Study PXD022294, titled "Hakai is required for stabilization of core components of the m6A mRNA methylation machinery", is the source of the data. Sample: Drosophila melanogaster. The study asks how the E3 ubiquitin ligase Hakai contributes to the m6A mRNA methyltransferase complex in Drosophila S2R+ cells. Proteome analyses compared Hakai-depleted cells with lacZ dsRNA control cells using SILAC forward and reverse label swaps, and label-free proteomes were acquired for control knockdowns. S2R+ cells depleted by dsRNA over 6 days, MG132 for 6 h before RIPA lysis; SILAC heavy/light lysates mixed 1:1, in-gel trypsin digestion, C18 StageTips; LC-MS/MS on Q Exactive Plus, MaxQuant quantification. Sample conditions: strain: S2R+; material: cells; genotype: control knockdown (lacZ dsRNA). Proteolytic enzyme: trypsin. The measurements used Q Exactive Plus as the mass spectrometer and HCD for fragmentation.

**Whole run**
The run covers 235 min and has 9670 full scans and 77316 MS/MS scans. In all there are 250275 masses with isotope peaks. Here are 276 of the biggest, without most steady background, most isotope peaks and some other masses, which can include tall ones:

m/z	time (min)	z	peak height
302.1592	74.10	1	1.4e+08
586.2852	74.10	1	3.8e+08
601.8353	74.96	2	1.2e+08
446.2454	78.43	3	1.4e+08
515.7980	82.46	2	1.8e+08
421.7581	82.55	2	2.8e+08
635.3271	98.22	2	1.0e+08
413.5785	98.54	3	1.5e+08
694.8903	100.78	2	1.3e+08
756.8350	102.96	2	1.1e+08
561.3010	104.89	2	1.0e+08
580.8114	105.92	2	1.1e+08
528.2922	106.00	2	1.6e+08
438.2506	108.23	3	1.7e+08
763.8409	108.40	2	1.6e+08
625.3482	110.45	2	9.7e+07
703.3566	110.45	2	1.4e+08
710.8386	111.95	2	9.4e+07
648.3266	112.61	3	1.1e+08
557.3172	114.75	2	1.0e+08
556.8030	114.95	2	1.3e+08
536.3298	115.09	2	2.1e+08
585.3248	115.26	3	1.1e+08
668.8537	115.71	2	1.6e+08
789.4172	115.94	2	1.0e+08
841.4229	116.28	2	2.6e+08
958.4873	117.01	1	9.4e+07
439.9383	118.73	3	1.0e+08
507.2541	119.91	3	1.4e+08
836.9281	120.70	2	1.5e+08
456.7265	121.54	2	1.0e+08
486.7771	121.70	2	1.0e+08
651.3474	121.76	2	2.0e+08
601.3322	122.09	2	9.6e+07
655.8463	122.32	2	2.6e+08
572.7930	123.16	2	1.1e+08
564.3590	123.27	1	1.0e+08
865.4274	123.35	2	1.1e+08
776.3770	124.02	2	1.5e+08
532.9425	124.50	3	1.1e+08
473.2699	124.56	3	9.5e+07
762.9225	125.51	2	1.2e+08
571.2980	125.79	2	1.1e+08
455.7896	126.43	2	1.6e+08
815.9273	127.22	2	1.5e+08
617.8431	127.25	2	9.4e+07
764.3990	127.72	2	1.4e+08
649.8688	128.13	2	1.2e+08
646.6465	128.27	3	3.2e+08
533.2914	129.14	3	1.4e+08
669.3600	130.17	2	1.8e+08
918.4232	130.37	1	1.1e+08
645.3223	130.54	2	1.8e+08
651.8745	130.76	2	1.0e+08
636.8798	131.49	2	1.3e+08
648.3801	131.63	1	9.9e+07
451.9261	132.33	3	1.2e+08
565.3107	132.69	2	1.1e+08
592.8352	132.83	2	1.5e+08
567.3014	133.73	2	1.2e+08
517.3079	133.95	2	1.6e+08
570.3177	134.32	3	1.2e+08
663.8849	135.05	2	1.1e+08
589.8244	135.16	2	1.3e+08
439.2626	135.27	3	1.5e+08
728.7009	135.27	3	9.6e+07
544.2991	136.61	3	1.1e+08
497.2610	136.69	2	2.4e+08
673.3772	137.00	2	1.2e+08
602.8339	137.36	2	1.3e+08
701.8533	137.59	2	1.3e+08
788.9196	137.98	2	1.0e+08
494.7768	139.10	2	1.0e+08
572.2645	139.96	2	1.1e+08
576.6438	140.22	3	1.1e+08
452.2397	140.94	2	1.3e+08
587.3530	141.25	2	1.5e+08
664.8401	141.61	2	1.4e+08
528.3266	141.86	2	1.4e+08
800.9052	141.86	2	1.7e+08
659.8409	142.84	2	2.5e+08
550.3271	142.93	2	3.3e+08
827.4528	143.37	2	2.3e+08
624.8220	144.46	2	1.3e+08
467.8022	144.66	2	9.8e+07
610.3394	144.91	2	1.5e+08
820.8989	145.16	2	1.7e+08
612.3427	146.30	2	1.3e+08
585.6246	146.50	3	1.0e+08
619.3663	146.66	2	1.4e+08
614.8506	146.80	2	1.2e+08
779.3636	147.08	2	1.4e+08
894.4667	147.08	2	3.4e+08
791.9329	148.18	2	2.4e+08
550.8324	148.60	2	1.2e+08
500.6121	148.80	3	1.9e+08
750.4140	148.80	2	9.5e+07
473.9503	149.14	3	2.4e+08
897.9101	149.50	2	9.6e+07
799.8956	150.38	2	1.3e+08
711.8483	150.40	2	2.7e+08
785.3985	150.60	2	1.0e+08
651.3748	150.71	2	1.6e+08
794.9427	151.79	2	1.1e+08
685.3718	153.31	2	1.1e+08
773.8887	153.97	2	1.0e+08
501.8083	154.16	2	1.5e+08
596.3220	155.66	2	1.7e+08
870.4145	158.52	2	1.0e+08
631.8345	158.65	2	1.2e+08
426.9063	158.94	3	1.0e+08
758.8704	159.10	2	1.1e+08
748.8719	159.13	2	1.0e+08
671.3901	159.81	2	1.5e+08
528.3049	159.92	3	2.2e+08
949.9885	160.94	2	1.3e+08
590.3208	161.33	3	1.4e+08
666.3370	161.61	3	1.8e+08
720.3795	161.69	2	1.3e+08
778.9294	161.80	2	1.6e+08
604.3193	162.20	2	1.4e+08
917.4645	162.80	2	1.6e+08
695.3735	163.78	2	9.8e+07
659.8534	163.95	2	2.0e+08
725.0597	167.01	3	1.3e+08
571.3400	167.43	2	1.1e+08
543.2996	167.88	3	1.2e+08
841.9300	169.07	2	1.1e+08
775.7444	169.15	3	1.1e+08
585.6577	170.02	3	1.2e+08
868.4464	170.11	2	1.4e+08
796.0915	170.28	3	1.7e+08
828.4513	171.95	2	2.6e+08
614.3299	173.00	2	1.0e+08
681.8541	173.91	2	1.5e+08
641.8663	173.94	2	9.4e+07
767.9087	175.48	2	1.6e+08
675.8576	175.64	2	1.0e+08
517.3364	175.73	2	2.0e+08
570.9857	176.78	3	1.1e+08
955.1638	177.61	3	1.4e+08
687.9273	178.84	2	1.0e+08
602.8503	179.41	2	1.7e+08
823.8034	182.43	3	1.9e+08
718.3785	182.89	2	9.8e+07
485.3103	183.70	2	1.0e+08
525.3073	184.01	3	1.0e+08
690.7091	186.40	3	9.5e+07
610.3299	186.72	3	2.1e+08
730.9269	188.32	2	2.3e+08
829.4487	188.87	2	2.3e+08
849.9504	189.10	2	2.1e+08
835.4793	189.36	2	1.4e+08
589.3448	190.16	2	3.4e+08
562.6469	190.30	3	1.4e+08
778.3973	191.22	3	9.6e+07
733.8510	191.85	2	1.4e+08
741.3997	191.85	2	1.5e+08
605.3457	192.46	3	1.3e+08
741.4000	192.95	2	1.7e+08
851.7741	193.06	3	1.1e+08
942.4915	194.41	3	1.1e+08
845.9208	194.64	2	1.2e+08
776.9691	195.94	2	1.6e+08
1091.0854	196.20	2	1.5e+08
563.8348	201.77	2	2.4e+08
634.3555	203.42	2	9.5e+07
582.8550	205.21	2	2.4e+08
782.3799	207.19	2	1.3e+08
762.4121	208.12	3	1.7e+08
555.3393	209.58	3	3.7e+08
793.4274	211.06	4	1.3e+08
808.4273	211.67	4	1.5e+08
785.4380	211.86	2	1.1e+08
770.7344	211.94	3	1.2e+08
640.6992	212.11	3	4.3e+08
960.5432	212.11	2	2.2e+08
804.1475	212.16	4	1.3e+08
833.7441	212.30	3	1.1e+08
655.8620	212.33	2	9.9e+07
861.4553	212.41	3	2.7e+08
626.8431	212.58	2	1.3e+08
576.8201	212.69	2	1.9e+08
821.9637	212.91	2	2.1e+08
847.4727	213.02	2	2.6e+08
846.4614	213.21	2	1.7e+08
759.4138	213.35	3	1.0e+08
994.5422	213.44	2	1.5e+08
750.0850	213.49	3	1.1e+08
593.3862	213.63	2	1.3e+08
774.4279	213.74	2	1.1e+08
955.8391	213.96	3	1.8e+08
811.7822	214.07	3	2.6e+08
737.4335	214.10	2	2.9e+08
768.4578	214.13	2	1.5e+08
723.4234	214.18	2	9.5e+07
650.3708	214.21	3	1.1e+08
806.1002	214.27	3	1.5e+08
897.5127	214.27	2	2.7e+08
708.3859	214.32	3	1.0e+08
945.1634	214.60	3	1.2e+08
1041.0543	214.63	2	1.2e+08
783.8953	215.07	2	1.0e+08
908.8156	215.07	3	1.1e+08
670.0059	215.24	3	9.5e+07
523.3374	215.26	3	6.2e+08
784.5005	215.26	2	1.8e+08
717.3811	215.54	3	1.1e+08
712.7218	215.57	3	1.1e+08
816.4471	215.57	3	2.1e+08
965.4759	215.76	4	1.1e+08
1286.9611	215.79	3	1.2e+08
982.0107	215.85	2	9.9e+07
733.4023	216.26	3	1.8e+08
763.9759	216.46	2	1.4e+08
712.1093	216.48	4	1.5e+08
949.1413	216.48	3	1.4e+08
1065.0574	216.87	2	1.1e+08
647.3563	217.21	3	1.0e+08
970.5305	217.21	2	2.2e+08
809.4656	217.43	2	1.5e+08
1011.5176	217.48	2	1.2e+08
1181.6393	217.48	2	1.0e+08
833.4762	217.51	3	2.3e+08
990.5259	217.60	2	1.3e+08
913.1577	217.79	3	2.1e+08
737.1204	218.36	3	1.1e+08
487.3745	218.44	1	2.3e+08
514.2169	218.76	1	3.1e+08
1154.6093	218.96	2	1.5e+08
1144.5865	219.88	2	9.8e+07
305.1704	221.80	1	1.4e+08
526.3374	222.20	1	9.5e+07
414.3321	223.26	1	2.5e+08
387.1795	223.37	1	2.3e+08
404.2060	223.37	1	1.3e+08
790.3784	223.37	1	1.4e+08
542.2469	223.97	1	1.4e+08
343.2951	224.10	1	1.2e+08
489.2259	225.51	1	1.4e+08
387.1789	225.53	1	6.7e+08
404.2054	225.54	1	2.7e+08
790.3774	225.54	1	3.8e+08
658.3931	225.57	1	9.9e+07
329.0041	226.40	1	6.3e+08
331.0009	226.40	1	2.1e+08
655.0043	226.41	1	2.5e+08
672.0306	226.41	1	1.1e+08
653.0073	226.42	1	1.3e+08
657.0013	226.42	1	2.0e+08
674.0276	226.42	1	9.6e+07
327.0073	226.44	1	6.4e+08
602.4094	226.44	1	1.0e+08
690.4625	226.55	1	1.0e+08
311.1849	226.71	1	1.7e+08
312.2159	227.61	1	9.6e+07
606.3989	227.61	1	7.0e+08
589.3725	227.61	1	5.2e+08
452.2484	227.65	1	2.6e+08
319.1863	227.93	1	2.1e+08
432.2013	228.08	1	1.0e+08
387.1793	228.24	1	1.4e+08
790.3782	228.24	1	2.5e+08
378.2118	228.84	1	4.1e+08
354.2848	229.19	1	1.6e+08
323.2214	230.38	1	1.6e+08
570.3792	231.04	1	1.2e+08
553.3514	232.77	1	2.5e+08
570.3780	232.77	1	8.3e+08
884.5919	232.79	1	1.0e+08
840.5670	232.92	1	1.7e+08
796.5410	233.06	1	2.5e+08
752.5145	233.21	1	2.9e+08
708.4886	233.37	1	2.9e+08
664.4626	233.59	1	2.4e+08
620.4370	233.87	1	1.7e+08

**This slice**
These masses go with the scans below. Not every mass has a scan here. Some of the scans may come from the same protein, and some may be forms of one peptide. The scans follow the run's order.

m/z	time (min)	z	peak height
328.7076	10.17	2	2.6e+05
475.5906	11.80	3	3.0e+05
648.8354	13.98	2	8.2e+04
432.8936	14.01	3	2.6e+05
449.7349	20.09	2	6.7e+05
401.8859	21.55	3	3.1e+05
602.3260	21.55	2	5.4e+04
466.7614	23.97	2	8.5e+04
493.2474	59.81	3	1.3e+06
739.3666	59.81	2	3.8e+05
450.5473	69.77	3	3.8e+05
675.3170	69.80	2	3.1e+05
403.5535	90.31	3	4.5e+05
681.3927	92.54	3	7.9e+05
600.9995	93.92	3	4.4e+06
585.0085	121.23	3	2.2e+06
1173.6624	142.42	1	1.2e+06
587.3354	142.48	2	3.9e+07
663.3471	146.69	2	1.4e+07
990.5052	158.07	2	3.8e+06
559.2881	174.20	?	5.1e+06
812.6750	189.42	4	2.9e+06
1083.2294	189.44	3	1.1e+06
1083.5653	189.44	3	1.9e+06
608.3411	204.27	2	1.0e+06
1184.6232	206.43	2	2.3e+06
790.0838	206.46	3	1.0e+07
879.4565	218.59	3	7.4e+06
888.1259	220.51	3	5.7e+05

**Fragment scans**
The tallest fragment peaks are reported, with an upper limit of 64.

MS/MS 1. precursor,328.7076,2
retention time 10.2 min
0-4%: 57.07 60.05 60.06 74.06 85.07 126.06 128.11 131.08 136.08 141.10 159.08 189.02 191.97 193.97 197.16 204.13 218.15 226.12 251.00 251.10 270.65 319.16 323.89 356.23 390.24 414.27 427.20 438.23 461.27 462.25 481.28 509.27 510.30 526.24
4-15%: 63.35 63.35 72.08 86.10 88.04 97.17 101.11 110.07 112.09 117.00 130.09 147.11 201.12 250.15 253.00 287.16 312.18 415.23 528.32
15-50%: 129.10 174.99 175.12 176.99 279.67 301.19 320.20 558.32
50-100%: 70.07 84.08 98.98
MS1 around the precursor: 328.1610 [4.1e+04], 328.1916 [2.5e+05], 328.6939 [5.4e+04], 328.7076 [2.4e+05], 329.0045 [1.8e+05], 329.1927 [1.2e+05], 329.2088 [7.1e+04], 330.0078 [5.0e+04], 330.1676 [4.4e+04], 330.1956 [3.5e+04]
Ions assigned: {"147.11": "y1 +K", "204.13": "y2 +G", "301.19": "y3 +P", "415.23": "y5 +GG", "528.32": "y6 +L", "356.23": "b4", "510.30": "b6 +PG", "129.10": "y1-H2O", "130.09": "y1-NH3", "101.11": "a1", "320.20": "prec-NH3(2+)", "70.07": "imm(P)", "84.08": "imm(K-NH3)", "86.10": "imm(L/I)"}
Putative IDs:
  KLGGPGK (confidence 0.75)
Protein: Relative of woc, isoform C (row, A0A0B4KER0), if the peptide is right

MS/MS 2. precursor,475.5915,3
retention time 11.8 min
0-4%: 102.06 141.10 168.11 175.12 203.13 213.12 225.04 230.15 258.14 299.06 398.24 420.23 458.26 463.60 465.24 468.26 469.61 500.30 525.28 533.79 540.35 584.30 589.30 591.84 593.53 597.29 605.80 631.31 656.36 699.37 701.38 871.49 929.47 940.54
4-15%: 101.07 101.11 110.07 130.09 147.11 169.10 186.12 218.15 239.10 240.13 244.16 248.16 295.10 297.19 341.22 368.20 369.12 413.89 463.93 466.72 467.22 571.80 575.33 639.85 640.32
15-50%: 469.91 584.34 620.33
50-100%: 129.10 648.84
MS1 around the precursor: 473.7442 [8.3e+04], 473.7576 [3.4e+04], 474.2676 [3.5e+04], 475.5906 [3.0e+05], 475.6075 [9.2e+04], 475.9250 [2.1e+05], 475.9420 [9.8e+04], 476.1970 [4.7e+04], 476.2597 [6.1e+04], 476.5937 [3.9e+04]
Ions assigned: {"147.11": "y1 +K", "248.16": "y2 +T", "929.47": "y9", "465.24": "y9(2+)", "571.80": "y11(2+) +GR", "620.33": "y12(2+) +P", "413.89": "y12(3+)", "648.84": "y13(2+) +G", "186.12": "b2 +KG", "468.26": "b10(2+)", "525.28": "b11(2+) +N", "589.30": "b12(2+) +Q", "129.10": "y1-H2O", "130.09": "y1-NH3", "230.15": "y2-H2O", "640.32": "y13-NH3(2+)", "168.11": "b2-H2O", "169.10": "b2-NH3", "631.31": "b13-NH3(2+)", "101.11": "a1", "469.91": "prec-NH3(3+)", "368.20": "internal-GPGR", "101.07": "imm(Q)"}
Putative IDs:
  KGPGRPPGSTNQTK (confidence 0.99)
Protein: Relative of woc, isoform C (row, A0A0B4KER0)

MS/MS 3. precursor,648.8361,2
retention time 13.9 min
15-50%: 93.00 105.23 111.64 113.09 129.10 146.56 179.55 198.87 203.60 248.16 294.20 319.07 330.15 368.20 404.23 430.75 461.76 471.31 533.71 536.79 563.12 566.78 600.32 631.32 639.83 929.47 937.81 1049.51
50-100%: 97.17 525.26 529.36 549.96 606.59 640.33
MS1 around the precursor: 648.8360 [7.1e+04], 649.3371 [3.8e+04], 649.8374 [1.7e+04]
Relative to scan 2, this peptide measures about 128.10 Da lighter. Recurring here: scan 2's y2 and y9. Moved by the same mass, divided by the ion's charge: scan 2's b12(2+) to 525.26 (b11(2+) here).
Ions assigned: {"248.16": "y2 +TK", "929.47": "y9", "368.20": "b4", "1049.51": "b11", "525.26": "b11(2+)", "129.10": "y1-H2O", "566.78": "b12-H2O(2+)", "639.83": "prec-H2O(2+)", "640.33": "prec-NH3(2+)"}
Putative IDs:
  GPGRPPGSTNQTK (confidence 0.60)
Protein: Relative of woc, isoform C (row, A0A0B4KER0), if the peptide is right

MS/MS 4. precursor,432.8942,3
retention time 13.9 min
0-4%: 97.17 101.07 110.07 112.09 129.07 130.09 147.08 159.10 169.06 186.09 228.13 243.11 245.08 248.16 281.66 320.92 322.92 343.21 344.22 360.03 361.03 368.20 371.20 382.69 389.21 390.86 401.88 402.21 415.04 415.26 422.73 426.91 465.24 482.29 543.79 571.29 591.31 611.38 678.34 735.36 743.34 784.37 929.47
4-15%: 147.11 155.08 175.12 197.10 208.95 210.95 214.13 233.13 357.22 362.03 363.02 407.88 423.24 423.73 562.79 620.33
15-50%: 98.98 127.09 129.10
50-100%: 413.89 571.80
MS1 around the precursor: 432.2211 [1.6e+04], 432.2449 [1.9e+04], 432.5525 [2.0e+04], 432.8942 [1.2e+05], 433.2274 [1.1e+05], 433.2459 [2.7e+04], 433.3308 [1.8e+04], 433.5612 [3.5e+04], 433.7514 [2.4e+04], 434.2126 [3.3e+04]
Relative to scan 2, this peptide measures about 128.09 Da lighter. Shared peaks include scan 2's y1, y2, y9, y9(2+), y11(2+), y12(2+) and y12(3+).
Ions assigned: {"147.11": "y1 +K", "248.16": "y2 +T", "591.31": "y5 +TNQ", "678.34": "y6 +S", "735.36": "y7 +G", "929.47": "y9 +PP", "465.24": "y9(2+)", "571.80": "y11(2+) +GR", "620.33": "y12(2+) +P", "413.89": "y12(3+)", "155.08": "b2 +GP", "368.20": "b4 +GR", "233.13": "b5(2+) +P", "281.66": "b6(2+) +P", "129.10": "y1-H2O", "130.09": "y1-NH3", "562.79": "y11-H2O(2+)", "127.09": "a2", "214.13": "internal-GR", "243.11": "internal-NQ", "101.07": "imm(Q)", "112.09": "imm(R-NH3)"}
Putative IDs:
  GPGRPPGSTNQTK (confidence 0.99)
Protein: Relative of woc, isoform C (row, A0A0B4KER0)

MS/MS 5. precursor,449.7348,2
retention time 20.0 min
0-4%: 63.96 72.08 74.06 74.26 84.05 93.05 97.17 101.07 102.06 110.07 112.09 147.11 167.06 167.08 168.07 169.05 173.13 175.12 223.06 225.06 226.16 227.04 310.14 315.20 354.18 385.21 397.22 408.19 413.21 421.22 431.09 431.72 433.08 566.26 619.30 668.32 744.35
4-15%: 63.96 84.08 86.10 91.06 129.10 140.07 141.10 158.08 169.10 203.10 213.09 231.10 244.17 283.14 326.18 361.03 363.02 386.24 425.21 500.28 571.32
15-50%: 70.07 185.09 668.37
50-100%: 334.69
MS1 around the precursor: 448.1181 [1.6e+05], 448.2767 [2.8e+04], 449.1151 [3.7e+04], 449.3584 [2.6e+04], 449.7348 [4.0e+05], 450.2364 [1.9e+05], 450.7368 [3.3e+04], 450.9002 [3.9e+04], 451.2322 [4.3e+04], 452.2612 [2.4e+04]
Ions assigned: {"147.11": "y1 +K", "244.17": "y2 +P", "315.20": "y3 +A", "386.24": "y4 +A", "500.28": "y5 +N", "571.32": "y6 +A", "668.37": "y7 +P", "334.69": "y7(2+)", "385.21": "y8(2+) +T", "231.10": "b2 +ET", "129.10": "y1-H2O", "226.16": "y2-H2O", "326.18": "y7-NH3(2+)", "213.09": "b2-H2O", "310.14": "b3-H2O", "566.26": "b6-H2O", "102.06": "a1", "203.10": "a2", "141.10": "internal-PA-CO", "169.10": "internal-PA", "283.14": "internal-PAN", "354.18": "internal-PANA", "425.21": "internal-PANAA", "70.07": "imm(P)", "74.06": "imm(T)", "84.05": "imm(E-H2O)", "84.08": "imm(K-NH3)"}
Putative IDs:
  ETPANAAPK (confidence 0.99)
Protein: Relative of woc, isoform C (row, A0A0B4KER0)

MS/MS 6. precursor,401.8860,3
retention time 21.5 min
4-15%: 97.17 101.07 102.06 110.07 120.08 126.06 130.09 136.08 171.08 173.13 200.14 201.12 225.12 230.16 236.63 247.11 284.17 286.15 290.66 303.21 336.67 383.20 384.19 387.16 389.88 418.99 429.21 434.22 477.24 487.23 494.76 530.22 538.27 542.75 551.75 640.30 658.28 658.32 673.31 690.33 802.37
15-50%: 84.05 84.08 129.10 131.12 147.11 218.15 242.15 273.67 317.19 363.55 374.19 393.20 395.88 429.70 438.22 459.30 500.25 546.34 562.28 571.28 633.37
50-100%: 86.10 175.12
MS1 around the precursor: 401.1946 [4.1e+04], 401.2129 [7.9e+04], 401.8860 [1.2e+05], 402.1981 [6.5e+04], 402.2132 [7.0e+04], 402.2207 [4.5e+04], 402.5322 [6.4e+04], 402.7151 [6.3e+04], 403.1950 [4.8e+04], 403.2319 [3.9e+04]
Ions assigned: {"175.12": "y1 +R", "303.21": "y2 +K", "459.30": "y4 +GV", "230.16": "y4(2+)", "546.34": "y5 +S", "273.67": "y5(2+)", "633.37": "y6 +S", "317.19": "y6(2+)", "363.55": "y10(3+)", "387.16": "b3 +DRD", "500.25": "b4 +I", "571.28": "b5 +A", "286.15": "b5(2+)", "658.32": "b6 +S", "802.37": "b8 +SG", "640.30": "b6-H2O", "395.88": "prec-H2O(3+)", "84.08": "imm(K-NH3)", "86.10": "imm(L/I)"}
Putative IDs:
  DRDIASSGVKR (confidence 0.99)
Protein: Relative of woc, isoform C (row, A0A0B4KER0)

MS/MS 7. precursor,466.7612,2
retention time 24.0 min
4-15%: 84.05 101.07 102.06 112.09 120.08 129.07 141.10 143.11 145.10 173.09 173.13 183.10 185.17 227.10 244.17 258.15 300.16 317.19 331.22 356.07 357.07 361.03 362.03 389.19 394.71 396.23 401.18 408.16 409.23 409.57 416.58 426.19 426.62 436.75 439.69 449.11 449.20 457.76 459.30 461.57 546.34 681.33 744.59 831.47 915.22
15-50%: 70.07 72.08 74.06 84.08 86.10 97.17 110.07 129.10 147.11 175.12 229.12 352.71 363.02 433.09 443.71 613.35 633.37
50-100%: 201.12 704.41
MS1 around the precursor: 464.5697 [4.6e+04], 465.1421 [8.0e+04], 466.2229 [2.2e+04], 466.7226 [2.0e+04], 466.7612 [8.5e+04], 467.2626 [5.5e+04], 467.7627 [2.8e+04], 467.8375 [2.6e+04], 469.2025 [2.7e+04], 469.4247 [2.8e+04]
Compared with scan 6, the neutral mass is about 271.13 Da lighter. Shared peaks include that scan's y1, y4, y5, y6 and y6(2+). Moved by the same mass: scan 6's b4 to 229.12 (b2 here), b5 to 300.16 (b3 here).
Ions assigned: {"175.12": "y1 +R", "459.30": "y4 +GVK", "546.34": "y5 +S", "633.37": "y6 +S", "317.19": "y6(2+)", "704.41": "y7 +A", "352.71": "y7(2+)", "229.12": "b2 +DI", "300.16": "b3 +A", "201.12": "a2", "457.76": "prec-H2O(2+)", "72.08": "imm(V)", "84.08": "imm(K-NH3)", "86.10": "imm(L/I)", "112.09": "imm(R-NH3)"}
Putative IDs:
  DIASSGVKR (confidence 0.80)
Protein: Relative of woc, isoform C (row, A0A0B4KER0), if the peptide is right

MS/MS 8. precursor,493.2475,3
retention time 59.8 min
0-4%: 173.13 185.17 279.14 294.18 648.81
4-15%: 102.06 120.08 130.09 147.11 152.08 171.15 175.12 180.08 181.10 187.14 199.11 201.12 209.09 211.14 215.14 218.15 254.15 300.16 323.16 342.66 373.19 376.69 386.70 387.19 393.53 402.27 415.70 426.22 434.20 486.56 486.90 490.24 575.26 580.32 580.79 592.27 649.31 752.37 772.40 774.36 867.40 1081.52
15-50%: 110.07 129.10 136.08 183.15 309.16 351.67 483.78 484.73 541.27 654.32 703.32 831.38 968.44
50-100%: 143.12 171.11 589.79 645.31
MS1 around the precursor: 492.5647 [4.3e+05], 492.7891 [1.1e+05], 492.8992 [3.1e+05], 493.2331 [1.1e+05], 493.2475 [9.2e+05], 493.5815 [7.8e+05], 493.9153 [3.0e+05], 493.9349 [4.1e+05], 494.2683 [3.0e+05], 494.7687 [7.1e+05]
Ions assigned: {"147.11": "y1 +K", "580.32": "y4 +RNY", "752.37": "y6 +GD", "376.69": "y6(2+)", "867.40": "y7 +D", "434.20": "y7(2+)", "968.44": "y8 +T", "484.73": "y8(2+)", "1081.52": "y9 +I", "541.27": "y9(2+)", "589.79": "y10(2+) +P", "393.53": "y10(3+)", "654.32": "y11(2+) +E", "171.11": "b2 +AV", "300.16": "b3 +E", "129.10": "y1-H2O", "130.09": "y1-NH3", "580.79": "y10-H2O(2+)", "645.31": "y11-H2O(2+)", "143.12": "a2", "183.15": "internal-PI-CO", "187.14": "internal-IT-CO", "211.14": "internal-PI", "215.14": "internal-IT", "387.19": "internal-ITDG", "102.06": "imm(E)", "136.08": "imm(Y)"}
Putative IDs:
  AVEPITDGDRNYK (confidence 0.99)
Protein: Relative of woc, isoform C (row, A0A0B4KER0)

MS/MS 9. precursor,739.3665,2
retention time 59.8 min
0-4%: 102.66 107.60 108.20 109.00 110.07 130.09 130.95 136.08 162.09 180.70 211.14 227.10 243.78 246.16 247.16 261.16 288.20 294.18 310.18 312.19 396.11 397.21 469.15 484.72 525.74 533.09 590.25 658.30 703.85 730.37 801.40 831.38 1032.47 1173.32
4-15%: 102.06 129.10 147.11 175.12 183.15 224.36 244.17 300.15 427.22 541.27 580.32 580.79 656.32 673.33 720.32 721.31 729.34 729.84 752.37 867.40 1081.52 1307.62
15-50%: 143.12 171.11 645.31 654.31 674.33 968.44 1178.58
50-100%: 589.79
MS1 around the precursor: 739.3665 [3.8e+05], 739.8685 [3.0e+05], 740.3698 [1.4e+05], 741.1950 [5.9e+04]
The same neutral mass as scan 8, in a different charge state and at about the same time. Shared peaks include that scan's y6, y7, y8, y8(2+), y9, y9(2+), y10(2+) and y11(2+).
Ions assigned: {"147.11": "y1 +K", "310.18": "y2 +Y", "580.32": "y4 +RN", "752.37": "y6 +GD", "867.40": "y7 +D", "968.44": "y8 +T", "484.72": "y8(2+)", "1081.52": "y9 +I", "541.27": "y9(2+)", "1178.58": "y10 +P", "589.79": "y10(2+)", "1307.62": "y11 +E", "654.31": "y11(2+)", "703.85": "y12(2+) +V", "171.11": "b2 +AV", "300.15": "b3 +E", "397.21": "b4 +P", "129.10": "y1-H2O", "130.09": "y1-NH3", "580.79": "y10-H2O(2+)", "645.31": "y11-H2O(2+)", "143.12": "a2", "730.37": "prec-H2O(2+)", "183.15": "internal-PI-CO", "211.14": "internal-PI", "227.10": "internal-EP", "294.18": "internal-PIT-H2O", "312.19": "internal-PIT", "427.22": "internal-PITD", "102.06": "imm(E)", "136.08": "imm(Y)"}
Putative IDs:
  AVEPITDGDRNYK (confidence 0.99)
Protein: Relative of woc, isoform C (row, A0A0B4KER0)

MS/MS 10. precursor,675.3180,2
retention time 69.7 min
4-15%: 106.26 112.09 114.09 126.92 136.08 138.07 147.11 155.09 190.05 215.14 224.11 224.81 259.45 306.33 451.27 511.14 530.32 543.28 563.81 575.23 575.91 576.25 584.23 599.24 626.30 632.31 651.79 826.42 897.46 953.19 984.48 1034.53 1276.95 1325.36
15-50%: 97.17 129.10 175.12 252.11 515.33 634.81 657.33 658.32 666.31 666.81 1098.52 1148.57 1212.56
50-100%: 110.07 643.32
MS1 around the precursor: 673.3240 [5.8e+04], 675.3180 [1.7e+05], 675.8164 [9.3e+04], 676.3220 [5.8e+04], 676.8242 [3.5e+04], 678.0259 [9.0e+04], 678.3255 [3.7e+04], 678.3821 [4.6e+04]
Ions assigned: {"175.12": "y1 +R", "451.27": "y3 +YL", "826.42": "y6 +VM(ox)E", "897.46": "y7 +A", "984.48": "y8 +S", "1098.52": "y9 +N", "1212.56": "y10 +N", "252.11": "b2 +HN", "1034.53": "y9-CH4SO", "1148.57": "y10-CH4SO", "224.11": "a2", "643.32": "prec-CH4SO(2+)", "666.31": "prec-H2O(2+)", "666.81": "prec-NH3(2+)", "110.07": "imm(H)", "112.09": "imm(R-NH3)", "136.08": "imm(Y)"}
Putative IDs:
  HNNSAVM(ox)EYLR (confidence 0.99)
Protein: Relative of woc, isoform C (row, A0A0B4KER0)

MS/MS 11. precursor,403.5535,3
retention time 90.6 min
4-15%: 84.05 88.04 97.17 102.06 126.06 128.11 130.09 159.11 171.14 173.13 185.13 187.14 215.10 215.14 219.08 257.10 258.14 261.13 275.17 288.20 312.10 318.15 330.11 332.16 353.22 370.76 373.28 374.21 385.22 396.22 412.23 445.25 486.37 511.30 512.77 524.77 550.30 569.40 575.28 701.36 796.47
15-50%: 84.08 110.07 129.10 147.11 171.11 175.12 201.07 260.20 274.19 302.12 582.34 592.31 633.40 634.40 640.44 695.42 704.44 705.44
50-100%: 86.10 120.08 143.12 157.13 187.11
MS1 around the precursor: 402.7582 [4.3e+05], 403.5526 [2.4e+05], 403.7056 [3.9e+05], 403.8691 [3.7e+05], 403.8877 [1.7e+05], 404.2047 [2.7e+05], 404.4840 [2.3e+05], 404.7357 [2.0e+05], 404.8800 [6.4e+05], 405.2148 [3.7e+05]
Ions assigned: {"147.11": "y1 +K", "275.17": "y2 +Q", "412.23": "y3 +H", "511.30": "y4 +V", "582.34": "y5 +A", "695.42": "y6 +L", "796.47": "y7 +T", "512.77": "y8(2+) +C(nem)", "185.13": "b2 +AI", "129.10": "y1-H2O", "130.09": "y1-NH3", "258.14": "y2-NH3", "157.13": "a2", "84.05": "imm(Q-NH3)", "84.08": "imm(K-NH3)", "86.10": "imm(L/I)", "110.07": "imm(H)"}
Putative IDs:
  AIC(nem)TLAVHQK (confidence 0.99)
Protein: Relative of woc, isoform C (row, A0A0B4KER0)

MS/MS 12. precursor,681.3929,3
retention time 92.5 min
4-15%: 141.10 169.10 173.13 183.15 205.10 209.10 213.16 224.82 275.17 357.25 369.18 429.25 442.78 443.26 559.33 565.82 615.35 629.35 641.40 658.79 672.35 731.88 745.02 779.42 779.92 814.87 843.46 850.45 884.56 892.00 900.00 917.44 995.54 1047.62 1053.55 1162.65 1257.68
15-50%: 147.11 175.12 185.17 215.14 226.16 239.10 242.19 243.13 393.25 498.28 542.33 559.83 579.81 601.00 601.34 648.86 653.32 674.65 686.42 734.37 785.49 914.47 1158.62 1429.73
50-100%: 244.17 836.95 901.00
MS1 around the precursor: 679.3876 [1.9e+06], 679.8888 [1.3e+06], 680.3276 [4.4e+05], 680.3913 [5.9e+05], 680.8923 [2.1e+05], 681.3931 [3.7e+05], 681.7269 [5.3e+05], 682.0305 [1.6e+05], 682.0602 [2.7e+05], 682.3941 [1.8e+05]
Ions assigned: {"147.11": "y1 +K", "244.17": "y2 +P", "357.25": "y3 +I", "686.42": "y6 +SNK", "785.49": "y7 +V", "393.25": "y7(2+)", "884.56": "y8 +V", "442.78": "y8(2+)", "1047.62": "y9 +Y", "1162.65": "y10 +D", "731.88": "y13(2+) +NDA", "836.95": "y15(2+) +PI", "901.00": "y16(2+) +K", "601.00": "y16(3+)", "242.19": "b2 +LK", "995.54": "b9", "498.28": "b9(2+)", "1158.62": "b10 +Y", "579.81": "b10(2+)", "1257.68": "b11 +V", "629.35": "b11(2+)", "779.42": "b14(2+) +VSN", "843.46": "b15(2+) +K", "900.00": "b16(2+) +I", "226.16": "y2-H2O", "892.00": "y16-H2O(2+)", "429.25": "internal-VSNK", "601.34": "y16(3+)+i", "779.92": "b14(2+)+i"}
Putative IDs:
  LKKPINDADYVVSNKIPK (confidence 0.99)
Protein: Relative of woc, isoform C (row, A0A0B4KER0)

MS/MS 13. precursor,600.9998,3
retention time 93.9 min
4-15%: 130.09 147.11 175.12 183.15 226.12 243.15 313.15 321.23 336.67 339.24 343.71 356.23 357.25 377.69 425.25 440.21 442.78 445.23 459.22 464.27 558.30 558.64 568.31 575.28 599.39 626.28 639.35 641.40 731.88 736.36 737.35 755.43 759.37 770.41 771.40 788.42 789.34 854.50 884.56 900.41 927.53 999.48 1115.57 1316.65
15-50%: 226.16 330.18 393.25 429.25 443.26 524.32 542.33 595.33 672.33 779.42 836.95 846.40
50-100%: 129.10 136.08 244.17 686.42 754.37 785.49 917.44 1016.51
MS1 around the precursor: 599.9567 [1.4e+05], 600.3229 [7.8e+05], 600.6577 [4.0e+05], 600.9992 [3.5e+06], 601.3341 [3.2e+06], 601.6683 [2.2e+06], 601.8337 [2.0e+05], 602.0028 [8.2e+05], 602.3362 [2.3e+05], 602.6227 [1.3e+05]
Relative to scan 12, the neutral mass is about 241.18 Da lighter. Recurring here: that scan's y3, y6, y7, y7(2+), y8, y8(2+), y13(2+) and y15(2+). Shifted by that mass, divided by the ion's charge: that scan's b9 to 754.37 (b7 here), b9(2+) to 377.69 (b7(2+) here), b10 to 917.44 (b8 here), b10(2+) to 459.22 (b8(2+) here), b11 to 1016.51 (b9 here).
Ions assigned: {"147.11": "y1 +K", "244.17": "y2 +P", "357.25": "y3 +I", "599.39": "y5 +NK", "686.42": "y6 +S", "343.71": "y6(2+)", "785.49": "y7 +V", "393.25": "y7(2+)", "884.56": "y8 +V", "442.78": "y8(2+)", "524.32": "y9(2+) +Y", "731.88": "y13(2+)", "788.42": "y14(2+) +I", "836.95": "y15(2+) +P", "558.30": "y15(3+)", "226.16": "b2 +KP", "339.24": "b3 +I", "568.31": "b5 +ND", "639.35": "b6 +A", "754.37": "b7 +D", "377.69": "b7(2+)", "917.44": "b8 +Y", "459.22": "b8(2+)", "1016.51": "b9 +V", "1115.57": "b10 +V", "1316.65": "b12 +SN", "779.42": "b14(2+) +KI", "129.10": "y1-H2O", "130.09": "y1-NH3", "321.23": "b3-H2O", "736.36": "b7-H2O", "737.35": "b7-NH3", "900.41": "b8-NH3", "999.48": "b9-NH3", "770.41": "b14-H2O(2+)", "595.33": "prec-NH3(3+)", "243.15": "internal-NK", "330.18": "internal-SNK", "356.23": "internal-NKI", "429.25": "internal-VSNK", "440.21": "internal-PIND", "443.26": "internal-SNKI", "626.28": "internal-PINDAD", "136.08": "imm(Y)", "558.64": "y15(3+)+i"}
Putative IDs:
  KPINDADYVVSNKIPK (confidence 0.99)
Protein: Relative of woc, isoform C (row, A0A0B4KER0)

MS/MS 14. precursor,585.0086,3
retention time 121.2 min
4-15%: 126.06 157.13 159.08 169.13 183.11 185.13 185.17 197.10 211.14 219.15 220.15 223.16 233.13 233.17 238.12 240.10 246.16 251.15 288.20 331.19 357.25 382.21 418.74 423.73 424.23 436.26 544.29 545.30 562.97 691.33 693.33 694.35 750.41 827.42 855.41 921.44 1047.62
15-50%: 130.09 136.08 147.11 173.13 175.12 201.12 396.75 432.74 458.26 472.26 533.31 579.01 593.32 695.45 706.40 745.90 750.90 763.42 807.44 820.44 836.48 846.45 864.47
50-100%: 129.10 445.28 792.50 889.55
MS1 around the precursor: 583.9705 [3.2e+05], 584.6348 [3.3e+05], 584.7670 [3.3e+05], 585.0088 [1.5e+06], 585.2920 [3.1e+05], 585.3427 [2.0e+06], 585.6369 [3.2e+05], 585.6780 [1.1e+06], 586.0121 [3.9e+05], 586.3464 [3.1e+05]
Ions assigned: {"147.11": "y1 +K", "357.25": "y3 +PI", "695.45": "y6 +PQL", "792.50": "y7 +P", "396.75": "y7(2+)", "889.55": "y8 +P", "445.28": "y8(2+)", "1047.62": "y10 +GT", "593.32": "b6", "706.40": "b7 +L", "763.42": "b8 +G", "382.21": "b8(2+)", "864.47": "b9 +T", "432.74": "b9(2+)", "129.10": "y1-H2O", "130.09": "y1-NH3", "197.10": "b2-NH3", "846.45": "b9-H2O", "423.73": "b9-H2O(2+)", "424.23": "b9-NH3(2+)", "472.26": "b10-H2O(2+)", "836.48": "a9", "579.01": "prec-H2O(3+)", "157.13": "internal-AL-CO", "159.08": "internal-GT", "185.13": "internal-AL", "211.14": "internal-LP", "436.26": "internal-PPQL", "533.31": "internal-PPPQL"}
Putative IDs:
  GRPPNALGTPPPQLPIK (confidence 0.99)
Protein: Relative of woc, isoform C (row, A0A0B4KER0)

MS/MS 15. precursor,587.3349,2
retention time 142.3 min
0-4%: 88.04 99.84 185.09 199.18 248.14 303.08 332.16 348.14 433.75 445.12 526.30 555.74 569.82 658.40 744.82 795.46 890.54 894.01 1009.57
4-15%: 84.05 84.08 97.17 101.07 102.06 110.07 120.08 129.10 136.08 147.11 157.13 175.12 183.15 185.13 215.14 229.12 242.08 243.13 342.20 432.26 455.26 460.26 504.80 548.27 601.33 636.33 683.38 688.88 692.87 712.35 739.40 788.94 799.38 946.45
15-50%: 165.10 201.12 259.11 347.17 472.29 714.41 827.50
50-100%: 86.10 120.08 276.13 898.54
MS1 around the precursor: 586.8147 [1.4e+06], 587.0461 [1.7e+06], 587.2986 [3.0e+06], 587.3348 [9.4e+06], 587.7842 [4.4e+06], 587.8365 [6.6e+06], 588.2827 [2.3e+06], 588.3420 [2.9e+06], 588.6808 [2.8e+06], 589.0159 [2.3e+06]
Ions assigned: {"175.12": "y1 +R", "472.29": "y4 +PLS", "601.33": "y5 +E", "714.41": "y6 +L", "827.50": "y7 +I", "898.54": "y8 +A", "276.13": "b2 +FQ", "347.17": "b3 +A", "460.26": "b4 +I", "455.26": "y4-NH3", "1009.57": "y9-NH3", "504.80": "y9-H2O(2+)", "259.11": "b2-NH3", "248.14": "a2", "432.26": "a4", "157.13": "internal-AI-CO", "185.13": "internal-AI", "201.12": "internal-LS", "215.14": "internal-LE-CO", "243.13": "internal-LE", "84.05": "imm(E-H2O)", "86.10": "imm(L/I)", "101.07": "imm(Q)", "102.06": "imm(E)", "120.08": "imm(F)"}
Putative IDs:
  FQAILEPLSR (confidence 0.99)
Protein: Relative of woc, isoform C (row, A0A0B4KER0)

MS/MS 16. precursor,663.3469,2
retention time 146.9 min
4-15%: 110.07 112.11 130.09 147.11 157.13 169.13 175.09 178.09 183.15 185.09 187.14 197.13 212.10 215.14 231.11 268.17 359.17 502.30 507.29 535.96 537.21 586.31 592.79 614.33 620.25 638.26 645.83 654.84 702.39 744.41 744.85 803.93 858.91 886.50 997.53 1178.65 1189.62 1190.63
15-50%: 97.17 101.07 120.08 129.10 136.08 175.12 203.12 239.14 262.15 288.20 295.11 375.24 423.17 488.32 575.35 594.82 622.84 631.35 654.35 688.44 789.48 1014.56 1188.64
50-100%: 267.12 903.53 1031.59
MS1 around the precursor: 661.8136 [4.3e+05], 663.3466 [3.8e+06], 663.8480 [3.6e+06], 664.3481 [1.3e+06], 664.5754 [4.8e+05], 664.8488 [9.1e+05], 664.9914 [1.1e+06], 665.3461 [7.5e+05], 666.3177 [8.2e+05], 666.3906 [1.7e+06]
Ions assigned: {"175.12": "y1 +R", "262.15": "y2 +S", "375.24": "y3 +L", "488.32": "y4 +L", "575.35": "y5 +S", "688.44": "y6 +L", "789.48": "y7 +T", "903.53": "y8 +N", "1031.59": "y9 +Q", "1178.65": "y10 +F", "295.11": "b2 +M(ox)F", "423.17": "b3 +Q", "537.21": "b4 +N", "638.26": "b5 +T", "886.50": "y8-NH3", "1014.56": "y9-NH3", "507.29": "y9-H2O(2+)", "231.11": "b2-CH4SO", "359.17": "b3-CH4SO", "620.25": "b5-H2O", "267.12": "a2", "631.35": "prec-CH4SO(2+)", "654.35": "prec-H2O(2+)", "654.84": "prec-NH3(2+)", "187.14": "internal-TL-CO", "197.13": "internal-TL-H2O", "215.14": "internal-TL", "101.07": "imm(Q)", "120.08": "imm(F)"}
Putative IDs:
  M(ox)FQNTLSLLSR (confidence 0.99)
Protein: Relative of woc, isoform C (row, A0A0B4KER0)

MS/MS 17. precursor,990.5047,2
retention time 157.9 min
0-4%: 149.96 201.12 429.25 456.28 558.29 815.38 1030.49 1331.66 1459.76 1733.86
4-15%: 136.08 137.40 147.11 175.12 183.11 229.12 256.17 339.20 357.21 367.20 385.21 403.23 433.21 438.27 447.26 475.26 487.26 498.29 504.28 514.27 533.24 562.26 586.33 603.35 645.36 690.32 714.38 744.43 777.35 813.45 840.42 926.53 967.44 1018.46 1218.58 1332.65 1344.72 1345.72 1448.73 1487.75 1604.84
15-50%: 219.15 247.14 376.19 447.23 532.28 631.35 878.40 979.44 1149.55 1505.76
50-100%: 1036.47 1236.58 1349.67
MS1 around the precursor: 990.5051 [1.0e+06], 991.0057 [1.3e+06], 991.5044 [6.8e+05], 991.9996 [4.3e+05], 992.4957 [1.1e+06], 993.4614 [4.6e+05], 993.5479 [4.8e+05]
Ions assigned: {"175.12": "y1 +R", "447.23": "y4 +GSQ", "562.26": "y5 +D", "690.32": "y6 +Q", "777.35": "y7 +S", "878.40": "y8 +T", "979.44": "y9 +T", "1036.47": "y10 +G", "1149.55": "y11 +L", "1236.58": "y12 +S", "1349.67": "y13 +I", "1448.73": "y14 +V", "1505.76": "y15 +G", "1604.84": "y16 +V", "1733.86": "y17 +E", "247.14": "b2 +FV", "376.19": "b3 +E", "475.26": "b4 +V", "532.28": "b5 +G", "631.35": "b6 +V", "744.43": "b7 +I", "1018.46": "y10-H2O", "1218.58": "y12-H2O", "1331.66": "y13-H2O", "1332.65": "y13-NH3", "1487.75": "y15-H2O", "514.27": "b5-H2O", "813.45": "b8-H2O", "926.53": "b9-H2O", "219.15": "a2", "447.26": "a4", "504.28": "a5", "603.35": "a6", "183.11": "internal-IS-H2O", "201.12": "internal-IS", "229.12": "internal-VE", "256.17": "internal-VGV", "357.21": "internal-GVIS", "385.21": "internal-VEVG"}
Putative IDs:
  FVEVGVISLGTTSQDGSQR (confidence 0.99)
Protein: Relative of woc, isoform C (row, A0A0B4KER0)

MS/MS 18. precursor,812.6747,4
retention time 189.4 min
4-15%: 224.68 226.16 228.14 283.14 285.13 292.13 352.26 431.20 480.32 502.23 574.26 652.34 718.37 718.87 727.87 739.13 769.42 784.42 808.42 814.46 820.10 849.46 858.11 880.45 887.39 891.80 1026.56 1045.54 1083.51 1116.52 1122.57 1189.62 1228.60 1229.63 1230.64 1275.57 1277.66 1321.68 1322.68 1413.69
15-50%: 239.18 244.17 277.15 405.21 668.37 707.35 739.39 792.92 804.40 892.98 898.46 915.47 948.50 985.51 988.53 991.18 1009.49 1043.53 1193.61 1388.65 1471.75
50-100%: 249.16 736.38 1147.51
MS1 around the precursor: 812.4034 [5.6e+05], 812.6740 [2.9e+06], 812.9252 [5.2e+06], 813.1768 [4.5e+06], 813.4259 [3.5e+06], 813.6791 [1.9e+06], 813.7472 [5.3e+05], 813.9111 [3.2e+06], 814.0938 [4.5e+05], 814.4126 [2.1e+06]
Ions assigned: {"244.17": "y2 +PK", "668.37": "y7", "769.42": "y8 +T", "898.46": "y9 +E", "1026.56": "y10 +K", "1189.62": "y11 +Y", "652.34": "y12(2+) +N", "1471.75": "y14 +PA", "736.38": "y14(2+)", "792.92": "y15(2+) +L", "849.46": "y16(2+) +I", "892.98": "y17(2+) +S", "1043.53": "y19(2+) +DW", "820.10": "y22(3+) +PFK", "858.11": "y23(3+) +N", "891.80": "y24(3+) +T", "915.47": "y25(3+) +A", "948.50": "y26(3+) +V", "991.18": "y27(3+) +Q", "1045.54": "y28(3+) +Y", "277.15": "b2 +LY", "405.21": "b3 +Q", "1277.66": "b11", "226.16": "y2-H2O", "880.45": "y9-H2O", "727.87": "y14-NH3(2+)", "249.16": "a2", "808.42": "prec-NH3(4+)", "228.14": "internal-QV", "283.14": "internal-PAN", "292.13": "internal-YQ", "502.23": "internal-DWSI"}
Putative IDs:
  LYQVATNPFKDWSILPANYKETPANAAPK (confidence 0.99)
Protein: Relative of woc, isoform C (row, A0A0B4KER0)

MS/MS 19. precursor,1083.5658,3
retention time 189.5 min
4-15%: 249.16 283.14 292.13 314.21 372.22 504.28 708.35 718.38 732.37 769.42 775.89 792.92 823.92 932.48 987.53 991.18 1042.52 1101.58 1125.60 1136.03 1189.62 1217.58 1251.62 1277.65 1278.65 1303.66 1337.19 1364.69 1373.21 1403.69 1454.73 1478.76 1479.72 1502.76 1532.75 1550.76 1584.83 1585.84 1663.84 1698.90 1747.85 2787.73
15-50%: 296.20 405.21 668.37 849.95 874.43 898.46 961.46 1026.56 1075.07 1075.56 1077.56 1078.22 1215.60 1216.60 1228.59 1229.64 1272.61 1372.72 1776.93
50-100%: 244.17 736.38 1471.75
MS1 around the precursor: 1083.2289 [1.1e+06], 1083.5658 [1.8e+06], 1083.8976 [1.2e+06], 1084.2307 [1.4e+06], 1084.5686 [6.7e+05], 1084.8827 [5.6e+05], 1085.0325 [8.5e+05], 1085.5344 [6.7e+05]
Ions assigned: {"244.17": "y2 +PK", "668.37": "y7", "769.42": "y8 +T", "898.46": "y9 +E", "1026.56": "y10 +K", "1189.62": "y11 +Y", "1303.66": "y12 +N", "1471.75": "y14 +PA", "736.38": "y14(2+)", "1584.83": "y15 +L", "792.92": "y15(2+)", "1229.64": "y22(2+)", "1337.19": "y24(2+) +TN", "991.18": "y27(3+) +QVA", "405.21": "b3 +LYQ", "504.28": "b4 +V", "1277.65": "b11", "732.37": "b12(2+) +W", "1550.76": "b13 +S", "775.89": "b13(2+)", "1663.84": "b14 +I", "1776.93": "b15 +L", "1502.76": "b27(2+)", "1454.73": "y14-NH3", "1532.75": "b13-H2O", "249.16": "a2", "1077.56": "prec-NH3(3+)", "283.14": "internal-PAN", "292.13": "internal-YQ", "296.20": "internal-SIL-H2O", "314.21": "internal-SIL", "1278.65": "b11+i", "1585.84": "y15+i"}
Putative IDs:
  LYQVATNPFKDWSILPANYKETPANAAPK at M+1 (confidence 0.99)
Protein: Relative of woc, isoform C (row, A0A0B4KER0)

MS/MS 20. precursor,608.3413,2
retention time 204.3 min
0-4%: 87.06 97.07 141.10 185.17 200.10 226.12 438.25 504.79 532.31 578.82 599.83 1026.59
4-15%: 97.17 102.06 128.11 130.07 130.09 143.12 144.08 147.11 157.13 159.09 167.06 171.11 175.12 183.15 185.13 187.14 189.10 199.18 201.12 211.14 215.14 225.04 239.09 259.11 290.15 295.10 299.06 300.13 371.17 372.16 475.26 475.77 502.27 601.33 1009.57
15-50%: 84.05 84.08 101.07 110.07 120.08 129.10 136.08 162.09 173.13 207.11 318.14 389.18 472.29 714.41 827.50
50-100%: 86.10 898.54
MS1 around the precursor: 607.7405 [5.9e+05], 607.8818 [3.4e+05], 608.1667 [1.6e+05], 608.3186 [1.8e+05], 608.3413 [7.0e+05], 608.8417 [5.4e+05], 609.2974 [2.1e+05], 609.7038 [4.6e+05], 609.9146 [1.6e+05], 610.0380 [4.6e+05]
Compared with scan 15, the neutral mass is about 42.01 Da heavier. Shared peaks include that scan's y1, y4, y5, y6, y7 and y8. Shifted by that mass: scan 15's b2 to 318.14, b3 to 389.18, b4 to 502.27.
Ions assigned: {"175.12": "y1 +R", "472.29": "y4 +PLS", "601.33": "y5 +E", "714.41": "y6 +L", "827.50": "y7 +I", "898.54": "y8 +A", "1026.59": "y9 +Q", "318.14": "b2 +(ac)-FQ", "389.18": "b3 +A", "502.27": "b4 +I", "1009.57": "y9-NH3", "504.79": "y9-H2O(2+)", "300.13": "b2-H2O", "371.17": "b3-H2O", "372.16": "b3-NH3", "162.09": "a1", "290.15": "a2", "599.83": "prec-NH3(2+)", "157.13": "internal-AI-CO", "173.13": "internal-LS-CO", "183.15": "internal-PL-CO", "185.13": "internal-AI", "200.10": "internal-QA", "201.12": "internal-LS", "211.14": "internal-PL", "84.05": "imm(E-H2O)", "86.10": "imm(L/I)", "101.07": "imm(Q)", "102.06": "imm(E)", "120.08": "imm(F)"}
Putative IDs:
  (ac)-FQAILEPLSR (confidence 0.70)
Protein: Relative of woc, isoform C (row, A0A0B4KER0), if the peptide is right

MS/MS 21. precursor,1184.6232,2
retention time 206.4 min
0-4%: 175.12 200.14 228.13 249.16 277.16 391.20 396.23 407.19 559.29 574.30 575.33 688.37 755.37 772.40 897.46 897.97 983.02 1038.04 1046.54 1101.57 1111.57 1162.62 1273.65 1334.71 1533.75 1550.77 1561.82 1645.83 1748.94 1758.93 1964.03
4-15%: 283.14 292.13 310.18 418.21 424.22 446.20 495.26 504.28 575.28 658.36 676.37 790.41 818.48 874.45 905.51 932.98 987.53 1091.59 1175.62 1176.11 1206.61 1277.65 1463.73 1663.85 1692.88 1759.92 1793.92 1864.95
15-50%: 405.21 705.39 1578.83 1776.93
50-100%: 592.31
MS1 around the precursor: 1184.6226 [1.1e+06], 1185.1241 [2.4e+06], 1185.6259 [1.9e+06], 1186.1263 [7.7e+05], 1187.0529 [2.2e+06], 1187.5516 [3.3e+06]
Relative to scan 18, the neutral mass is about 879.44 Da lighter. The peaks in common include that scan's b2, b3 and b11. Shifted by that mass: scan 18's y11 to 310.18 (y2 here), y14 to 592.31 (y5 here).
Ions assigned: {"310.18": "y2 +YK", "424.22": "y3 +N", "495.26": "y4 +A", "592.31": "y5 +P", "705.39": "y6 +L", "818.48": "y7 +I", "905.51": "y8 +S", "1091.59": "y9 +W", "1206.61": "y10 +D", "1334.71": "y11 +K", "1578.83": "y13 +PF", "1692.88": "y14 +N", "1793.92": "y15 +T", "897.46": "y15(2+)", "1864.95": "y16 +A", "932.98": "y16(2+)", "1964.03": "y17 +V", "1046.54": "y18(2+) +Q", "277.16": "b2 +LY", "405.21": "b3 +Q", "504.28": "b4 +V", "676.37": "b6 +AT", "790.41": "b7 +N", "1162.62": "b10 +PFK", "1277.65": "b11 +D", "1463.73": "b12 +W", "1550.77": "b13 +S", "1663.85": "b14 +I", "1776.93": "b15 +L", "1111.57": "b19(2+)", "407.19": "y3-NH3", "575.28": "y5-NH3", "688.37": "y6-NH3", "1561.82": "y13-NH3", "1038.04": "y18-NH3(2+)", "658.36": "b6-H2O", "772.40": "b7-H2O", "1533.75": "b13-NH3", "1645.83": "b14-H2O", "1758.93": "b15-H2O", "1759.92": "b15-NH3", "249.16": "a2", "1748.94": "a15", "1175.62": "prec-H2O(2+)", "1176.11": "prec-NH3(2+)", "200.14": "internal-QV-CO", "228.13": "internal-QV", "283.14": "internal-PAN", "292.13": "internal-YQ", "391.20": "internal-YQV", "396.23": "internal-LPAN", "446.20": "internal-PANY", "897.97": "y15(2+)+i"}
Putative IDs:
  LYQVATNPFKDWSILPANYK (confidence 0.99)
Protein: Relative of woc, isoform C (row, A0A0B4KER0)

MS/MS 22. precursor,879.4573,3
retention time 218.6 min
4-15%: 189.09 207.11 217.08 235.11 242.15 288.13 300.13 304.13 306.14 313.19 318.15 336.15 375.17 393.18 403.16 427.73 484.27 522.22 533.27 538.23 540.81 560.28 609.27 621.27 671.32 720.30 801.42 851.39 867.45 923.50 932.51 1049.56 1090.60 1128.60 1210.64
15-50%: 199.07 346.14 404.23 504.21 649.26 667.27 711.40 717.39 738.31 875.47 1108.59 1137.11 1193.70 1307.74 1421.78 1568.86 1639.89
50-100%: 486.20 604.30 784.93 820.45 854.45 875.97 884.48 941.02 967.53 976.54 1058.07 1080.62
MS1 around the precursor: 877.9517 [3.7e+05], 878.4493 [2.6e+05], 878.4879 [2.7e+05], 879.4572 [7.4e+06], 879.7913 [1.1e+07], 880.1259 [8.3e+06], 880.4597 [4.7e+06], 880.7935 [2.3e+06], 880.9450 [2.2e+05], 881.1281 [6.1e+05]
Ions assigned: {"404.23": "y3 +QTR", "533.27": "y4 +E", "604.30": "y5 +A", "717.39": "y6 +I", "854.45": "y7 +H", "427.73": "y7(2+)", "967.53": "y8 +I", "484.27": "y8(2+)", "1080.62": "y9 +I", "540.81": "y9(2+)", "1193.70": "y10 +I", "1307.74": "y11 +N", "1421.78": "y12 +N", "711.40": "y12(2+)", "1568.86": "y13 +F", "784.93": "y13(2+)", "1639.89": "y14 +A", "820.45": "y14(2+)", "884.48": "y15(2+) +Q", "941.02": "y16(2+) +L", "976.54": "y17(2+) +A", "1058.07": "y18(2+) +Y", "1108.59": "y19(2+) +T", "1137.11": "y20(2+) +G", "1210.64": "y21(2+) +F", "217.08": "b2 +ES", "522.22": "b5 +FGT", "875.47": "y15-H2O(2+)", "875.97": "y15-NH3(2+)", "932.51": "y16-NH3(2+)", "1049.56": "y18-NH3(2+)", "1128.60": "y20-NH3(2+)", "199.07": "b2-H2O", "346.14": "b3-H2O", "403.16": "b4-H2O", "504.21": "b5-H2O", "667.27": "b6-H2O", "738.31": "b7-H2O", "851.39": "b8-H2O", "189.09": "a2", "336.15": "a3", "207.11": "internal-SF-CO", "235.11": "internal-SF", "242.15": "internal-LQ", "288.13": "internal-FGT-H2O", "306.14": "internal-FGT", "313.19": "internal-ALQ", "393.18": "internal-SFGT"}
Putative IDs:
  ESFGTYALQAFNNIIIHIAEQTR (confidence 0.99)
Protein: Relative of woc, isoform C (row, A0A0B4KER0)

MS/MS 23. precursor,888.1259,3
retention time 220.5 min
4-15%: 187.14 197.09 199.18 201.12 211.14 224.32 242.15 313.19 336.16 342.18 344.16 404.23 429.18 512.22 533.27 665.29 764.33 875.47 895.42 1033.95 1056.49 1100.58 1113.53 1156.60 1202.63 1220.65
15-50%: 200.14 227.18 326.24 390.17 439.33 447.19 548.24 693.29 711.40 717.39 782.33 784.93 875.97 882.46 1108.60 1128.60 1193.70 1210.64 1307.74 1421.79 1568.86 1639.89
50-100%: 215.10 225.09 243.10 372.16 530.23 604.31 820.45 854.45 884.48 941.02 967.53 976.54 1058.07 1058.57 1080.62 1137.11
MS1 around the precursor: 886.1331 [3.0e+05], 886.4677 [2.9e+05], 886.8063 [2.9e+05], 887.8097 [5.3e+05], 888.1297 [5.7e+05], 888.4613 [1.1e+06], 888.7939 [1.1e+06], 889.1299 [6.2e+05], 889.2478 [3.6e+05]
Compared with scan 22, this peptide measures about 26.01 Da heavier. The peaks in common include that scan's y14(2+), y15(2+), y16(2+), y17(2+), y18(2+), y19(2+), y20(2+) and y21(2+). Moved by the same mass: that scan's b5 to 548.24.
Ions assigned: {"404.23": "y3 +QTR", "533.27": "y4 +E", "604.31": "y5 +A", "717.39": "y6 +I", "854.45": "y7 +H", "967.53": "y8 +I", "1080.62": "y9 +I", "1193.70": "y10 +I", "1307.74": "y11 +N", "1421.79": "y12 +N", "711.40": "y12(2+)", "1568.86": "y13 +F", "784.93": "y13(2+)", "1639.89": "y14 +A", "820.45": "y14(2+)", "884.48": "y15(2+) +Q", "941.02": "y16(2+) +L", "976.54": "y17(2+) +A", "1058.07": "y18(2+) +Y", "1108.60": "y19(2+) +T", "1137.11": "y20(2+) +G", "1210.64": "y21(2+) +F", "243.10": "b2 +(+26)-ES", "390.17": "b3 +F", "447.19": "b4 +G", "548.24": "b5 +T", "782.33": "b7 +YA", "895.42": "b8 +L", "875.47": "y15-H2O(2+)", "875.97": "y15-NH3(2+)", "1128.60": "y20-NH3(2+)", "225.09": "b2-H2O", "372.16": "b3-H2O", "429.18": "b4-H2O", "530.23": "b5-H2O", "693.29": "b6-H2O", "764.33": "b7-H2O", "215.10": "a2", "882.46": "prec-NH3(3+)", "199.18": "internal-II-CO", "227.18": "internal-II", "242.15": "internal-LQ", "313.19": "internal-ALQ", "336.16": "internal-TYA", "342.18": "internal-NNI", "1058.57": "y18(2+)+i"}
Putative IDs:
  (+26)-ESFGTYALQAFNNIIIHIAEQTR (confidence 0.90)
Protein: Relative of woc, isoform C (row, A0A0B4KER0)

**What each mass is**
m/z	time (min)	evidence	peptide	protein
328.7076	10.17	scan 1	KLGGPGK (uncertain)	row, if the peptide is right
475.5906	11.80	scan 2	KGPGRPPGSTNQTK	row
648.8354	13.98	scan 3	GPGRPPGSTNQTK (uncertain)	row, if the peptide is right
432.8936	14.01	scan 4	GPGRPPGSTNQTK	row
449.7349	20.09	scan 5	ETPANAAPK	row
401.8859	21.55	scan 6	DRDIASSGVKR	row
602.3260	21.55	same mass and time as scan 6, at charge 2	DRDIASSGVKR	row
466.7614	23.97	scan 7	DIASSGVKR (uncertain)	row, if the peptide is right
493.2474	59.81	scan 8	AVEPITDGDRNYK	row
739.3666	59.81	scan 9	AVEPITDGDRNYK	row
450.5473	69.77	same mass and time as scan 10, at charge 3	HNNSAVM(ox)EYLR	row
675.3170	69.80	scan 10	HNNSAVM(ox)EYLR	row
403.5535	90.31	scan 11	AIC(nem)TLAVHQK	row
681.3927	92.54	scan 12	LKKPINDADYVVSNKIPK	row
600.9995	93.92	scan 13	KPINDADYVVSNKIPK	row
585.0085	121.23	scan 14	GRPPNALGTPPPQLPIK	row
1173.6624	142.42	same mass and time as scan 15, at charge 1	FQAILEPLSR	row
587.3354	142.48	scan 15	FQAILEPLSR	row
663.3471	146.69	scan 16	M(ox)FQNTLSLLSR	row
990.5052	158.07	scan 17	FVEVGVISLGTTSQDGSQR	row
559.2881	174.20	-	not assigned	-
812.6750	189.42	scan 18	LYQVATNPFKDWSILPANYKETPANAAPK	row
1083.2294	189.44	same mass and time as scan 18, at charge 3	LYQVATNPFKDWSILPANYKETPANAAPK	row
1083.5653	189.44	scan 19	LYQVATNPFKDWSILPANYKETPANAAPK at M+1	row
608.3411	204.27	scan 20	(ac)-FQAILEPLSR (uncertain)	row, if the peptide is right
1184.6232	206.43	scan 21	LYQVATNPFKDWSILPANYK	row
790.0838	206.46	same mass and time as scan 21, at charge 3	LYQVATNPFKDWSILPANYK	row
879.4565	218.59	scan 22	ESFGTYALQAFNNIIIHIAEQTR	row
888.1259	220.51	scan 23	(+26)-ESFGTYALQAFNNIIIHIAEQTR	row

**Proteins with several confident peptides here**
- Scans 2, 4, 5, 6, 8, 9, 10, 11, 12, 13, 14, 15, 16, 17, 18, 19, 21, 22 and 23: 16 peptides of Relative of woc, isoform C (row, A0A0B4KER0). These scans cover residues 375-384, 394-412, 433-445, 448-457, 496-506, 512-522, 536-558, 569-597, 599-616 and 620-661 of its 1301 residues. Scans 1, 3, 7 and 20 may belong here too.